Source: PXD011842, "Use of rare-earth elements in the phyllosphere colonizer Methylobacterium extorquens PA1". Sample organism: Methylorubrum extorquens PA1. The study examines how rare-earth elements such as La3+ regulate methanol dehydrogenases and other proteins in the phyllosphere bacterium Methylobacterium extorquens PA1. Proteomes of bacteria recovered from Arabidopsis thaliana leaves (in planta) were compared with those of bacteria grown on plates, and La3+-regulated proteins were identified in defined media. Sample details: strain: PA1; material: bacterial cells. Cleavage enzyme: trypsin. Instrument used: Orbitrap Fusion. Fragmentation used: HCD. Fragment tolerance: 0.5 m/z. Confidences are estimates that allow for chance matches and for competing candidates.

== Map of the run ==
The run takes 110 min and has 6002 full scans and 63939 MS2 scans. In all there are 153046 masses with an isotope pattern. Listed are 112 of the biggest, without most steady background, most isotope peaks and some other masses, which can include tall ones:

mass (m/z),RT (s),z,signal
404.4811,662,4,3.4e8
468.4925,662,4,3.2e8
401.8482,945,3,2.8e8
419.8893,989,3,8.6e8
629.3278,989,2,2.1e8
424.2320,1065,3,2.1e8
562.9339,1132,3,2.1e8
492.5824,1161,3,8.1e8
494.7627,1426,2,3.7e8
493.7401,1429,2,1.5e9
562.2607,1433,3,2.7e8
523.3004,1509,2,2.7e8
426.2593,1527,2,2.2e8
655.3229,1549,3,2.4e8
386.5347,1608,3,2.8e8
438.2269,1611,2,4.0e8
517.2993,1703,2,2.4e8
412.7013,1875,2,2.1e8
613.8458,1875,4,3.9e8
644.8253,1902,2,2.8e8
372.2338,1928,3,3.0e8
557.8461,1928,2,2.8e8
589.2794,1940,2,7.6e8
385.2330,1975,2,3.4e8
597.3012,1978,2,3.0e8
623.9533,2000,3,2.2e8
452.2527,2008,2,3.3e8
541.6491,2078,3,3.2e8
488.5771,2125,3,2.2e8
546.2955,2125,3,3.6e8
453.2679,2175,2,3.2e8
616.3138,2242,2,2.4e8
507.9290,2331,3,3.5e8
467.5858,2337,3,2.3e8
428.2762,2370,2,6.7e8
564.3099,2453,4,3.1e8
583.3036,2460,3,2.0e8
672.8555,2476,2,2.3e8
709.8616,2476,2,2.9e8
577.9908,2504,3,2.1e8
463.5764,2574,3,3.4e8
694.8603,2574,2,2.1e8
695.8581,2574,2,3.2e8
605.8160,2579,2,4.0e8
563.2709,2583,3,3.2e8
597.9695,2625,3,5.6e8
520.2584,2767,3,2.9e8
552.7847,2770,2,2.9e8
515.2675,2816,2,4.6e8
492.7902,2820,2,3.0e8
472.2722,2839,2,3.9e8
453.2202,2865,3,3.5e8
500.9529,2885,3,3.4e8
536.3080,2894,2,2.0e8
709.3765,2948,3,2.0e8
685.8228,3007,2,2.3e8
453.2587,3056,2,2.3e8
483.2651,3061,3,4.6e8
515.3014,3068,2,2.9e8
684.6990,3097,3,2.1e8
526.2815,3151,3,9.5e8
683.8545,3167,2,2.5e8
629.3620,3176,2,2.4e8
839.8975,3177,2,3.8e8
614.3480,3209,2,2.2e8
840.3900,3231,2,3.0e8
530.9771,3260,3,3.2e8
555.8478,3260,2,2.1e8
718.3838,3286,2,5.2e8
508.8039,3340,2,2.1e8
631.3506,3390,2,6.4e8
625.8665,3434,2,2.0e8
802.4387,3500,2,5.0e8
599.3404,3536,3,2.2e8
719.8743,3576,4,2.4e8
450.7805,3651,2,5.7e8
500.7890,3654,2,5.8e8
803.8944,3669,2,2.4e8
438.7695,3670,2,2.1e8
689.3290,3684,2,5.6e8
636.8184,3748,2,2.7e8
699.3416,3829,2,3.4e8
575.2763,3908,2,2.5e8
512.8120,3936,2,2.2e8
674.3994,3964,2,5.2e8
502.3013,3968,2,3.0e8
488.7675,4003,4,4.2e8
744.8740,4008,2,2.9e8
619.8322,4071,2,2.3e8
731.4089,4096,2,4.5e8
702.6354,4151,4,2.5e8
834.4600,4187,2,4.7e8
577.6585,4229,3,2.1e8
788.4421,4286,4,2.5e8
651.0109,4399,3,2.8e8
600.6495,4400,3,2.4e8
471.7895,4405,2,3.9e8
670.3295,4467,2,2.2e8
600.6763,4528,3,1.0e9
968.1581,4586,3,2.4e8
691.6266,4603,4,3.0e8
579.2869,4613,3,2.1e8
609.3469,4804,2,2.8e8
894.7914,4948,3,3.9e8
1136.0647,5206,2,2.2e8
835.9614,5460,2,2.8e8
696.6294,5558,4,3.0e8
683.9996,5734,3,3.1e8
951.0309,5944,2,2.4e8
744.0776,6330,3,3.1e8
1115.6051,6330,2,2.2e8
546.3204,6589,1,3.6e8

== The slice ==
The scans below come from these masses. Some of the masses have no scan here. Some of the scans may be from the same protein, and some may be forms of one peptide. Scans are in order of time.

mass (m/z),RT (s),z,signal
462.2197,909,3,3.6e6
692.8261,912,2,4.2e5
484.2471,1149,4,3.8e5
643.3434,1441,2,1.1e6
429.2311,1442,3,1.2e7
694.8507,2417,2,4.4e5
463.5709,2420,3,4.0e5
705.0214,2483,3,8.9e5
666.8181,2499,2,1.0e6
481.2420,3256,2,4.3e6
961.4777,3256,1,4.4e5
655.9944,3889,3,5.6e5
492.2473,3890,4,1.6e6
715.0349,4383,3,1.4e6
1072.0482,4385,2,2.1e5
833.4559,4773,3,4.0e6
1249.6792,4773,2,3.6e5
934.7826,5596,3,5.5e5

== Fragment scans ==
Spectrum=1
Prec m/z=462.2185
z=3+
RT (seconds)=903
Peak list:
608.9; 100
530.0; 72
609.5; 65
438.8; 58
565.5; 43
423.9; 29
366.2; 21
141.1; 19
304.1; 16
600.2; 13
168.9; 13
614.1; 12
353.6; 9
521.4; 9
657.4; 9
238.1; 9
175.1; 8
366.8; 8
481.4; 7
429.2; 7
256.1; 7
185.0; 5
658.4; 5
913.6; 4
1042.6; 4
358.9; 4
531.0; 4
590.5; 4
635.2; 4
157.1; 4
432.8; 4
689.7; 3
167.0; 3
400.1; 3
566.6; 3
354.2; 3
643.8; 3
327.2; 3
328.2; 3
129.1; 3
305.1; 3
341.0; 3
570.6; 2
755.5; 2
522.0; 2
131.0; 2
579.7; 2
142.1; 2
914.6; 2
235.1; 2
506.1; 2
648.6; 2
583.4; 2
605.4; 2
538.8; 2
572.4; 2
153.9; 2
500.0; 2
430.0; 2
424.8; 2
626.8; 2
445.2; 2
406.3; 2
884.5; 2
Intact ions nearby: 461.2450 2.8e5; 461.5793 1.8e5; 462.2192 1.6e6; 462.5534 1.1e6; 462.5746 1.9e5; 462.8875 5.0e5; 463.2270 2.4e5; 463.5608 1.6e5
Proposed peptides:
1. APSAPDDAAREER | confident, 99%
From: Dihydrolipoyllysine-residue succinyltransferase component of 2-oxoglutarate dehydrogenase complex (odhB, A0AAX3WJI1, Methylorubrum extorquens)
Annotation: a2 (141.1), y1-H2O (157.1), b2 (168.9), y1 (175.1), b3-H2O (238.1), b3 (256.1), y2 (304.1), b4 (327.2), y9+++ (353.6), y6++ (366.2), y7++ (423.9), y12+++ (438.8), y8++ (481.4), y9++ (530.0), y10++ (565.5), y11-NH3++ or y11-H2O++ (600.2), y11++ (608.9), y12++ (657.4)

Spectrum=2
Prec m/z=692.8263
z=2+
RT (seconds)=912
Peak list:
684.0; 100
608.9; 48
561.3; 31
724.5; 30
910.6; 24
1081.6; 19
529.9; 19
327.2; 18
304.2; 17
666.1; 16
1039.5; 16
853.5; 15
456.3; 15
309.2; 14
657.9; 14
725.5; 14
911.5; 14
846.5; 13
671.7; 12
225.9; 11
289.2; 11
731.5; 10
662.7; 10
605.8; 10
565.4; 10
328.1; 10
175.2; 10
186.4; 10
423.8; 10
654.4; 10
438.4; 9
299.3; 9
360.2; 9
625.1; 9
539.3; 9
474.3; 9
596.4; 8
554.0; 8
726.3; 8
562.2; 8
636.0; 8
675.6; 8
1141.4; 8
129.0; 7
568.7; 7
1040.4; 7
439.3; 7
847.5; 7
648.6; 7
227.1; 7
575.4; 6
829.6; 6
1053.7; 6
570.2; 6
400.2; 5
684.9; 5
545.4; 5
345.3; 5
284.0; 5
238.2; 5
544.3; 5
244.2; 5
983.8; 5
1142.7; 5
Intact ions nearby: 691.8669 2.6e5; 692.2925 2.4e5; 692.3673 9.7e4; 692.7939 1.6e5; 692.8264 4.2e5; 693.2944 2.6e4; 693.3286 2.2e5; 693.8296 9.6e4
The same neutral mass as scan 1, at another charge and at about the same time. Shared peaks include scan 1's b4, y1, y2, y7++, y9++, y10++ and y11++.
Proposed peptides:
1. APSAPDDAAREER | confident, 99%
From: Dihydrolipoyllysine-residue succinyltransferase component of 2-oxoglutarate dehydrogenase complex (odhB, A0AAX3WJI1, Methylorubrum extorquens)
Annotation: y1 (175.2), b3-H2O (238.2), a4 (299.3), y2 (304.2), b4-H2O (309.2), b4 (327.2), y7++ (423.8), y9++ (529.9), b6 (539.3), y10++ (565.4), b12++ (605.8), y11++ (608.9), b7 (654.4), prec-H2O++ (684.0), y6 (731.5), y7 (846.5), y7 M+1 (847.5), a11 (1053.7), b11 (1081.6)

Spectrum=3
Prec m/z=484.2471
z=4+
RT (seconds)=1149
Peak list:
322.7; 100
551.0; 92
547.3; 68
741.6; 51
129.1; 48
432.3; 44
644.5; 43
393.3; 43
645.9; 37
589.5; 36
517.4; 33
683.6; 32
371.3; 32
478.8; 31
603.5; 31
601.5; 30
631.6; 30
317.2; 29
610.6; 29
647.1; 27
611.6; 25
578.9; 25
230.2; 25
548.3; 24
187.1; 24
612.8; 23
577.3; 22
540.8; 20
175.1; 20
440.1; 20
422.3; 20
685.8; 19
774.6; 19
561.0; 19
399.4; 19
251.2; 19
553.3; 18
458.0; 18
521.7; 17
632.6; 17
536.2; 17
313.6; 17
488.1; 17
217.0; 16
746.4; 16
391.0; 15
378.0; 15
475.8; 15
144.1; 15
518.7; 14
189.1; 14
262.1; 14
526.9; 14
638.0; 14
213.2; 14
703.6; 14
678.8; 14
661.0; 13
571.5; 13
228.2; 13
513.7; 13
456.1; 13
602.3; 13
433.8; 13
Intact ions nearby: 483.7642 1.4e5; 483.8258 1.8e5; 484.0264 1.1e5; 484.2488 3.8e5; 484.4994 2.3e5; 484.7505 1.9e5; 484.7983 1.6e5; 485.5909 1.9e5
Proposed peptides:
1. SETKAPPPRAPSAPDDAAR | confident, 99%
From: Dihydrolipoyllysine-residue succinyltransferase component of 2-oxoglutarate dehydrogenase complex (odhB, A0AAX3WJI1, Methylorubrum extorquens)
Annotation: y1 (175.1), a2 (189.1), y2-H2O (228.2), y3 (317.2), y4 (432.3), b5 (517.4), y5 (547.3), y5 M+1 (548.3), b12-H2O++ (601.5), b12++ (610.6), y6 (644.5), b13++ (645.9), y13++ (661.0)

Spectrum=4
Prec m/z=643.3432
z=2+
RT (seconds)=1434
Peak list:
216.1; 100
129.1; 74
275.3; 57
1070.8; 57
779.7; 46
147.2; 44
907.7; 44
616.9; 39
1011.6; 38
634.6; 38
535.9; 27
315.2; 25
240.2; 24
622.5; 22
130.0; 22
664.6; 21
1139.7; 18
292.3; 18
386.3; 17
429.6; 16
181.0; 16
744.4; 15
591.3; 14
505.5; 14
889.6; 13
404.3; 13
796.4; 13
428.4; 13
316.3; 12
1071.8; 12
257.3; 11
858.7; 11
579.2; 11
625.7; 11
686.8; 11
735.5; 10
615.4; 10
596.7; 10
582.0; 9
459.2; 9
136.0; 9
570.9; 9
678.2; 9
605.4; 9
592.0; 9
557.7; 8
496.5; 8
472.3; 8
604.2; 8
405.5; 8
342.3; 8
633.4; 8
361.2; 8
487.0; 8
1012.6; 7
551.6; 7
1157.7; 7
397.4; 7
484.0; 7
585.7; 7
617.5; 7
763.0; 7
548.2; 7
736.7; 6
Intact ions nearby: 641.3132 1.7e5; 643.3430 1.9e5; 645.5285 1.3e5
Proposed peptides:
1. SQYKDIFEKK | confident, 99%
From: Dihydrolipoyllysine-residue succinyltransferase component of 2-oxoglutarate dehydrogenase complex (odhB, A0AAX3WJI1, Methylorubrum extorquens)
Annotation: y1-H2O (129.1), imm. Y (136.0), y1 (147.2), b2 (216.1), y2-H2O (257.3), y2 (275.3), b3-H2O (361.2), y3-H2O (386.3), y3 (404.3), y8++ (535.9), y4 (551.6), b5-NH3 (605.4), b5 (622.5), prec-H2O++ (634.6), y5 (664.6), b6 (735.5), b6 M+1 (736.7), y6 (779.7), y7-H2O (889.6), y7 (907.7), b8 (1011.6), b8 M+1 (1012.6), y8 (1070.8), y8 M+1 (1071.8), b9 (1139.7)

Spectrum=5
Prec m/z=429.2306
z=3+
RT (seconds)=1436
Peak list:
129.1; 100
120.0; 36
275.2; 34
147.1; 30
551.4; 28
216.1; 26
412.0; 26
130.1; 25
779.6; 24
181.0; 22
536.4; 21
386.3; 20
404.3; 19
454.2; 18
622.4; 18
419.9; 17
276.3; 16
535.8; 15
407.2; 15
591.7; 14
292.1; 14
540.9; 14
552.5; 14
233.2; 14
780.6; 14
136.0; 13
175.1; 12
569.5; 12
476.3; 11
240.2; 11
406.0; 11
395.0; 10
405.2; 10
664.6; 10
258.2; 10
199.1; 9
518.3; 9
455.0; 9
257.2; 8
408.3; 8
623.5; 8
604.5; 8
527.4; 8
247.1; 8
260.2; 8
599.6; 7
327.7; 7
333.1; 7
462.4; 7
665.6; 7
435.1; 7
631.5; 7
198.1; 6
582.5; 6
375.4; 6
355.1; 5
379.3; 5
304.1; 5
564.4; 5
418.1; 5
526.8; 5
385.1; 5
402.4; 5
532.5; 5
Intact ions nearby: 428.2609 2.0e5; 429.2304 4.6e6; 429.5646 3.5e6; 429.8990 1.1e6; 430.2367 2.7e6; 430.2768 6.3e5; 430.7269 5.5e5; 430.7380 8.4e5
The same neutral mass as scan 4, in a different charge state and at about the same time. Shared peaks include scan 4's b2, b5, y1, y2, y3, y4, y6 and y8++.
Proposed peptides:
1. SQYKDIFEKK | confident, 99%
From: Dihydrolipoyllysine-residue succinyltransferase component of 2-oxoglutarate dehydrogenase complex (odhB, A0AAX3WJI1, Methylorubrum extorquens)
Annotation: imm. F (120.0), y1-H2O (129.1), imm. Y (136.0), y1 (147.1), b2-H2O (198.1), b2 (216.1), y2-H2O (257.2), y2-NH3 (258.2), y2 (275.2), b3 (379.3), y3-H2O (386.3), y3 (404.3), y7++ (454.2), y8-H2O++ (526.8), y8++ (535.8), y4 (551.4), y4 M+1 (552.5), b5 (622.4), b5 M+1 (623.5), y6 (779.6), y6 M+1 (780.6)

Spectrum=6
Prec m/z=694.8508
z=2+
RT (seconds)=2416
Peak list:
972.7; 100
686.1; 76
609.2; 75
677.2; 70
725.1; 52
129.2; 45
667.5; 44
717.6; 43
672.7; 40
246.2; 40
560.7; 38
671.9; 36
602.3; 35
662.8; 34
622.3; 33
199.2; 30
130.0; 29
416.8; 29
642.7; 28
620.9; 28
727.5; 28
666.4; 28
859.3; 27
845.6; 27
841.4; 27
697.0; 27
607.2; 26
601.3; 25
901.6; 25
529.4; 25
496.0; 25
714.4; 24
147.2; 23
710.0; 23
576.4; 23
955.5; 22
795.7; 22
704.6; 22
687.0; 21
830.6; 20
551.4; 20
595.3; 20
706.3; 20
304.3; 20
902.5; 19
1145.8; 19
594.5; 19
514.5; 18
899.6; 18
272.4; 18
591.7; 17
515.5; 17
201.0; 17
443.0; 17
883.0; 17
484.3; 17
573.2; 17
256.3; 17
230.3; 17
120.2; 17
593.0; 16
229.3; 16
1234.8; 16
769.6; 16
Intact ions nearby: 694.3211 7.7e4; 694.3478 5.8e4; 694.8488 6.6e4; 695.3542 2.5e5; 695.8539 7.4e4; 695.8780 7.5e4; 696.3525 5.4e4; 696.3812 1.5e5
Proposed peptides:
1. GDMLAAIDRNGQK | confident, 99%
From: Dihydrolipoyllysine-residue succinyltransferase component of 2-oxoglutarate dehydrogenase complex (odhB, A0AAX3WJI1, Methylorubrum extorquens)
Annotation: y1-H2O (129.2), y1 (147.2), b3 (304.3), y5 (602.3), y11++ (609.2), y12++ (666.4), b7 (672.7), prec-H2O++ (686.1), y6 (717.6), b8-H2O (769.6), y7 (830.6), y8 (901.6), y9-NH3 (955.5), y9 (972.7)

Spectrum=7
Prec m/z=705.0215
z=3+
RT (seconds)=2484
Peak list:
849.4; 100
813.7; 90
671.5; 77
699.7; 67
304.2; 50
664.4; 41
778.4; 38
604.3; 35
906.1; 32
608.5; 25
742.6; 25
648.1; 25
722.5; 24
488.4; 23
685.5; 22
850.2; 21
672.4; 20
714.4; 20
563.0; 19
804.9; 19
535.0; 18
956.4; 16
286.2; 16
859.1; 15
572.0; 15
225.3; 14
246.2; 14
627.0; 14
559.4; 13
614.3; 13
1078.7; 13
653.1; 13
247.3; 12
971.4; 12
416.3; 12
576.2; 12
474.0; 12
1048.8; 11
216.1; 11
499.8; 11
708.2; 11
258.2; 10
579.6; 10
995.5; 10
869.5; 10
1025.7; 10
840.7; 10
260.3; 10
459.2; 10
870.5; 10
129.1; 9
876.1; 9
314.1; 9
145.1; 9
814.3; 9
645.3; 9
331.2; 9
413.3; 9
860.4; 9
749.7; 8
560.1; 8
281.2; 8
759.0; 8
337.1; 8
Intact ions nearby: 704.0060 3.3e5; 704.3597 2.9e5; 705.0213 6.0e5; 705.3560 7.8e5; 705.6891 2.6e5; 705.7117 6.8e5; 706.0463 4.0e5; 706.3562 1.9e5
Proposed peptides:
1. GDMLAAIDRN[+0.9840]GQKAPAQEAR | probable, 85%
From: Dihydrolipoyllysine-residue succinyltransferase component of 2-oxoglutarate dehydrogenase complex (odhB, A0AAX3WJI1, Methylorubrum extorquens)
Annotation: a2 (145.1), y2 (246.2), b3-H2O (286.2), b3 (304.2), b5 (488.4), b6 (559.4), y17+++ (604.3), y18+++ (648.1), y6 (671.5), y7 (742.6), y14++ (778.4), y15++ (813.7), y16++ (849.4), y18++ (971.4)

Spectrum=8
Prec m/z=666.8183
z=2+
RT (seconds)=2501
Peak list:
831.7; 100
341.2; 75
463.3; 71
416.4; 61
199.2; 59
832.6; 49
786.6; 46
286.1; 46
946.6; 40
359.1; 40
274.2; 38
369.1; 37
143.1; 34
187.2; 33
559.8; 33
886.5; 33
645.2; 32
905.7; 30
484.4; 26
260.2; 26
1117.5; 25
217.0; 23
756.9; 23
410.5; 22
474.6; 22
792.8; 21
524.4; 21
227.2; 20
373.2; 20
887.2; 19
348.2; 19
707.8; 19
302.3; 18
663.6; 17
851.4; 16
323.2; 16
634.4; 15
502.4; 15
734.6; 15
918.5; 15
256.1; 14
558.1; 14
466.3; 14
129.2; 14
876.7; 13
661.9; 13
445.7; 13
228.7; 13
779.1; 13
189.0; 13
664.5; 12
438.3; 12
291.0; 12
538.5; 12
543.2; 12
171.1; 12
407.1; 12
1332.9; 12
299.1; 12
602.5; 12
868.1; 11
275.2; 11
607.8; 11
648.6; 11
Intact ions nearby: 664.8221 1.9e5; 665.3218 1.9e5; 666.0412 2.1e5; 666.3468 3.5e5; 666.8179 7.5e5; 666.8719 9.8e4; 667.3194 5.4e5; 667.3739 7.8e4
Proposed peptides:
1. ESGIDPASLN[+0.9840]GSGK | confident, 98%
From: Dihydrolipoyllysine-residue succinyltransferase component of 2-oxoglutarate dehydrogenase complex (odhB, A0AAX3WJI1, Methylorubrum extorquens)
Annotation: y1-H2O (129.2), a2 (189.0), b2-H2O (199.2), b2 (217.0), b3-H2O (256.1), b3 (274.2), y4 (348.2), b4-H2O (369.1), y9++ (416.4), y5 (463.3), b5-H2O (484.4), b5 (502.4), y13++ (602.5), y7 (663.6), y8 (734.6), y9 (831.7), y9 M+1 (832.6), y10 (946.6)

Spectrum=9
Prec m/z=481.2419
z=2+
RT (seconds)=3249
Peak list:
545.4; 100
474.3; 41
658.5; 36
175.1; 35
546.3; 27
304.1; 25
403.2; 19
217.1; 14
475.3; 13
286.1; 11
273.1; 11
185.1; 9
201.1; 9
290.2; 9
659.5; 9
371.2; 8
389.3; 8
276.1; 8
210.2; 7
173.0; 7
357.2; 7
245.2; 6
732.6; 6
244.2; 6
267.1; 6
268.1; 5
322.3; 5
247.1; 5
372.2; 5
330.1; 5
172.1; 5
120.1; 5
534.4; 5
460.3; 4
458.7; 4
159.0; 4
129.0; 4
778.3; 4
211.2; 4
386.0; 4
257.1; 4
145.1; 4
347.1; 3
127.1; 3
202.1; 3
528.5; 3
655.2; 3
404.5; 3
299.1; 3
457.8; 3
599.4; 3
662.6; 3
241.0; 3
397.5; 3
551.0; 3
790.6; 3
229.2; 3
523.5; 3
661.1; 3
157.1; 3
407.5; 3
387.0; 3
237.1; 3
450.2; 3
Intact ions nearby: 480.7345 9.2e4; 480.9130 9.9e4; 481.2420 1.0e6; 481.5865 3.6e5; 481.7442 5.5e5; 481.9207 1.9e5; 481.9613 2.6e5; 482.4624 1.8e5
Against scan 6, this peptide measures about 427.22 Da lighter. The peaks in common include scan 6's b3. Shifted by that mass: scan 6's y5 to 175.1 (y1 here), y6 to 290.2 (y2 here), y7 to 403.2 (y3 here), y8 to 474.3 (y4 here), y9 to 545.4 (y5 here).
Proposed peptides:
1. GDMLAAIDR | confident, 99%
From: Dihydrolipoyllysine-residue succinyltransferase component of 2-oxoglutarate dehydrogenase complex (odhB, A0AAX3WJI1, Methylorubrum extorquens)
Annotation: a2 (145.1), b2 (173.0), y1 (175.1), y2-NH3 or y5++ (273.1), a3 (276.1), b3-H2O (286.1), y2 (290.2), b3 (304.1), y3 (403.2), a5 (460.3), y4 (474.3), y4 M+1 (475.3), y5 (545.4), y5 M+1 (546.3), y6 (658.5), y6 M+1 (659.5)

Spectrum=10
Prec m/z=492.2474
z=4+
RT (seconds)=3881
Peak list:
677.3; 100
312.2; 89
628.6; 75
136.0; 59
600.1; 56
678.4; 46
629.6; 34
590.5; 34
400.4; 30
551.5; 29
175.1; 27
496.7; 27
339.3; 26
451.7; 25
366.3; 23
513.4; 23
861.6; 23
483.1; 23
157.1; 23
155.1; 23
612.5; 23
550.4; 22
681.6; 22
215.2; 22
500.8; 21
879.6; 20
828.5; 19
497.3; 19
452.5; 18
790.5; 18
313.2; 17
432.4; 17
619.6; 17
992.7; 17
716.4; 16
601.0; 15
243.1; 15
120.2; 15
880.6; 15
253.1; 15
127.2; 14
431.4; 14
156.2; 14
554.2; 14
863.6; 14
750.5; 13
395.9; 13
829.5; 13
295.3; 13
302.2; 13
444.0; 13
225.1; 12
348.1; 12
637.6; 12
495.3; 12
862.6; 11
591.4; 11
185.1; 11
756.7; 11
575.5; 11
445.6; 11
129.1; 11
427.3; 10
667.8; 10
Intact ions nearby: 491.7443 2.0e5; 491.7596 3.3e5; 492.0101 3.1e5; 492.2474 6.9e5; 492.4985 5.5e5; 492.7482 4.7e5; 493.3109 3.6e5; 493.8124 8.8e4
Proposed peptides:
1. IEARPMMYLALSYDHR | confident, 99%
From: Dihydrolipoyllysine-residue succinyltransferase component of 2-oxoglutarate dehydrogenase complex (odhB, A0AAX3WJI1, Methylorubrum extorquens)
Annotation: imm. Y (136.0), y1 (175.1), a2 (215.2), b2-H2O (225.1), b2 (243.1), y2 (312.2), y5++ (339.3), y6++ (395.9), y3 (427.3), y7++ (431.4), b8++ (496.7), b5-NH3 (550.4), y4 (590.5), y4 M+1 (591.4), y5 (677.3), y5 M+1 (678.4), y6 (790.5), y7 (861.6)

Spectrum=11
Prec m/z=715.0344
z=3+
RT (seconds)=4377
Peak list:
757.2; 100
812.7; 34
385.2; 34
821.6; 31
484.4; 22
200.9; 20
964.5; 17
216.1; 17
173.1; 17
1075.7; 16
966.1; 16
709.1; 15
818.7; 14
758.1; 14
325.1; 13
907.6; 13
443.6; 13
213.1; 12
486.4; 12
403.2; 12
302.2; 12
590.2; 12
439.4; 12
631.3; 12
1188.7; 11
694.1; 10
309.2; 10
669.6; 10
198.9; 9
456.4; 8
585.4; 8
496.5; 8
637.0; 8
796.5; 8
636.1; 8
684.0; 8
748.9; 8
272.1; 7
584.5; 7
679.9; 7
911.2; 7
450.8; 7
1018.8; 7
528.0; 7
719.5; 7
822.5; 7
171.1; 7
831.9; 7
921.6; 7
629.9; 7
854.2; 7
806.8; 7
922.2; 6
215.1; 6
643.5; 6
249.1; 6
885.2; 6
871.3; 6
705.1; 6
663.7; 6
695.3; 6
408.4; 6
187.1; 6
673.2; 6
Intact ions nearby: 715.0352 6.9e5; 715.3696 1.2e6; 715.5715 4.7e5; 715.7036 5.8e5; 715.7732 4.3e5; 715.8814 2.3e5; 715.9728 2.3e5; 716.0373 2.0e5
Proposed peptides:
1. DGETVEPGAVLGSIVEGGKGSGK | confident, 99%
From: Dihydrolipoyllysine-residue succinyltransferase component of 2-oxoglutarate dehydrogenase complex (odhB, A0AAX3WJI1, Methylorubrum extorquens)
Annotation: b2 (173.1), y2-NH3 (187.1), b3 (302.2), b4-H2O (385.2), b4 (403.2), b6 (631.3), y8 (719.5), y17++ (757.2), y18-H2O++ (812.7), y9 (818.7), y18++ (821.6), y19++ (871.3), y20++ (921.6), y12 (1075.7), y13 (1188.7)

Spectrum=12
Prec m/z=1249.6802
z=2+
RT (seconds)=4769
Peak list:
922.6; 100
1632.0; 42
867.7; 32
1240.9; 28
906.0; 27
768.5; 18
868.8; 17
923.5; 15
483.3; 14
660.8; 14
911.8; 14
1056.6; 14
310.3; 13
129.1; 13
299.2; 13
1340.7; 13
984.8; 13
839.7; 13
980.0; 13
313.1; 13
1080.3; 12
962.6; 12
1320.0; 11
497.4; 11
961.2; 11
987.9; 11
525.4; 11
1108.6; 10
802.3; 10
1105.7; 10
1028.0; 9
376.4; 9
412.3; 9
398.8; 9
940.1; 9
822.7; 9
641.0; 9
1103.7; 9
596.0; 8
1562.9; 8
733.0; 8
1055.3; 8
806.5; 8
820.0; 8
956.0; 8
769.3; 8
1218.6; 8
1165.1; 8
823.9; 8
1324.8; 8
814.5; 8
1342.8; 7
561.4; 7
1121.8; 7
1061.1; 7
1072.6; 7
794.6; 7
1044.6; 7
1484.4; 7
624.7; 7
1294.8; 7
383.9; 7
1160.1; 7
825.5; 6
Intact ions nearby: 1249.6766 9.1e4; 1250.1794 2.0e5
Proposed peptides:
1. AVIGALKDVPAVNAEIDGQDLVYK | probable, 90%
From: Dihydrolipoyllysine-residue succinyltransferase component of 2-oxoglutarate dehydrogenase complex (odhB, A0AAX3WJI1, Methylorubrum extorquens)
Annotation: y2 (310.3), b5 (412.3), a6 (497.4), b6 (525.4), b14++ (660.8), b8 (768.5), b8 M+1 (769.3), y7 (822.7), a9 (839.7), b9 (867.7), b9 M+1 (868.8), b19-H2O++ (922.6), y18++ (987.9), y22++ (1165.1), prec-H2O++ (1240.9), b14 (1320.0), y15 (1632.0)

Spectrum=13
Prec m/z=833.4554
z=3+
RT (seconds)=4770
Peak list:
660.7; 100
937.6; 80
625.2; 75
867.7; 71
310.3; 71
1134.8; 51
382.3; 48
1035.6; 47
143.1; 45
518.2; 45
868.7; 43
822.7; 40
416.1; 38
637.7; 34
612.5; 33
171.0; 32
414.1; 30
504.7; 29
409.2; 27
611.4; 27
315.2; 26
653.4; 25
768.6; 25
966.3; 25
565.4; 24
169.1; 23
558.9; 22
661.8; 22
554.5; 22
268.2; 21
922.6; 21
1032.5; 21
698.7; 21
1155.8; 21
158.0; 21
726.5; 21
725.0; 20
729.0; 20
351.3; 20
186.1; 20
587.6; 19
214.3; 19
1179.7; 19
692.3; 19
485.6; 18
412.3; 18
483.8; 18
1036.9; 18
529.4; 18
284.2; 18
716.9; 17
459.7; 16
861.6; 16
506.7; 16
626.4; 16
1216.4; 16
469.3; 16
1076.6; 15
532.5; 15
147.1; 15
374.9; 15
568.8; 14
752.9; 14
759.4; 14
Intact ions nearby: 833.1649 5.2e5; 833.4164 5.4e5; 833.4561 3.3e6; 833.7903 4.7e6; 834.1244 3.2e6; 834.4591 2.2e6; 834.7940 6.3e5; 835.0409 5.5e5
The same neutral mass as scan 12, at another charge and at about the same time. Recurring here: scan 12's b5, b8, b14++, y2 and y7.
Proposed peptides:
1. AVIGALKDVPAVNAEIDGQDLVYK | confident, 99%
From: Dihydrolipoyllysine-residue succinyltransferase component of 2-oxoglutarate dehydrogenase complex (odhB, A0AAX3WJI1, Methylorubrum extorquens)
Annotation: a2 (143.1), y1 (147.1), b3 (284.2), y2 (310.3), y3 (409.2), b5 (412.3), b13++ (625.2), y5 (637.7), b14++ (660.7), b15++ (725.0), b8 (768.6), y7 (822.7), b9 or b18++ (867.7), b19-H2O++ (922.6), y8 (937.6), b11 (1035.6), b21-H2O++ (1036.9), b12 (1134.8), y10 (1179.7)

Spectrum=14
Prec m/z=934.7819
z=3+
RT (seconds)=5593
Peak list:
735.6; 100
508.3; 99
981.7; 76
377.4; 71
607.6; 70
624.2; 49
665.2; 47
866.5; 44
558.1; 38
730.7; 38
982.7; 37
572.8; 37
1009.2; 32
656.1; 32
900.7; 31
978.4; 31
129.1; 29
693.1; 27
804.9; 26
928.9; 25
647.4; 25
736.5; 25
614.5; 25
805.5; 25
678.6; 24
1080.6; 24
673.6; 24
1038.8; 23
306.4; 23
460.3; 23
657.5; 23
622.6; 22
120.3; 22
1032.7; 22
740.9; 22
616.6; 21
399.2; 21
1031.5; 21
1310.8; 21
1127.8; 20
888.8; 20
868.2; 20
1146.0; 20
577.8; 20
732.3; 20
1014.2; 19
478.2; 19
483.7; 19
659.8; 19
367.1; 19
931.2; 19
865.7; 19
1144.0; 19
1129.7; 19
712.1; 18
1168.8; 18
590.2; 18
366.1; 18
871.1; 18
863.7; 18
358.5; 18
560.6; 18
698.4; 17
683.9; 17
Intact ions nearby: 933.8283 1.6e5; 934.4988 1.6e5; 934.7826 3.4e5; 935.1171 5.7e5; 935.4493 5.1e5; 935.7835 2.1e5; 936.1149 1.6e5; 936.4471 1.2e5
Proposed peptides:
1. LKSAQETAAMLTTFNDVDMGAVMAMR | confident, 99%
From: Dihydrolipoyllysine-residue succinyltransferase component of 2-oxoglutarate dehydrogenase complex (odhB, A0AAX3WJI1, Methylorubrum extorquens)
Annotation: imm. F (120.3), y2 (306.4), y3 (377.4), y4 (508.3), b11++ (572.8), y5 (607.6), b6 (657.5), b13-H2O++ (665.2), y6 (678.6), y7 (735.6), y7 M+1 (736.5), b15++ (804.9), y8 (866.5), b9 (900.7), y9 (981.7), y9 M+1 (982.7), y19-H2O++ (1014.2), y10 (1080.6), b11-NH3 (1127.8)

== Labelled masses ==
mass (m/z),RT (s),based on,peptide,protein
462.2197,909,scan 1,APSAPDDAAREER,odhB
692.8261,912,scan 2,APSAPDDAAREER,odhB
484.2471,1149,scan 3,SETKAPPPRAPSAPDDAAR,odhB
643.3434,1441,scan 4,SQYKDIFEKK,odhB
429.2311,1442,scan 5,SQYKDIFEKK,odhB
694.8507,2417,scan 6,GDMLAAIDRNGQK,odhB
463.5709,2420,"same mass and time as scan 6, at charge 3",GDMLAAIDRNGQK,odhB
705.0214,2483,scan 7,GDMLAAIDRN[+0.9840]GQKAPAQEAR,odhB
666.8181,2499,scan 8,ESGIDPASLN[+0.9840]GSGK,odhB
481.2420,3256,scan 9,GDMLAAIDR,odhB
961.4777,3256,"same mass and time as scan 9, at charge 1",GDMLAAIDR,odhB
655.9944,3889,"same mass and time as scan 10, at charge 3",IEARPMMYLALSYDHR,odhB
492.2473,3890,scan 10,IEARPMMYLALSYDHR,odhB
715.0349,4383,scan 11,DGETVEPGAVLGSIVEGGKGSGK,odhB
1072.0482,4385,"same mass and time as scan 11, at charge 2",DGETVEPGAVLGSIVEGGKGSGK,odhB
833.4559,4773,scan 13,AVIGALKDVPAVNAEIDGQDLVYK,odhB
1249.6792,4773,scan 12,AVIGALKDVPAVNAEIDGQDLVYK,odhB
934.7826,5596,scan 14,LKSAQETAAMLTTFNDVDMGAVMAMR,odhB

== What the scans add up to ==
- Scans 1, 2, 3, 4, 5, 6, 7, 8, 9, 10, 11, 12, 13 and 14: 11 peptides of Dihydrolipoyllysine-residue succinyltransferase component of 2-oxoglutarate dehydrogenase complex (odhB, A0AAX3WJI1, Methylorubrum extorquens). These scans cover residues 63-85, 154-167, 174-215, 229-264, 278-301 and 399-414 of its 442 residues.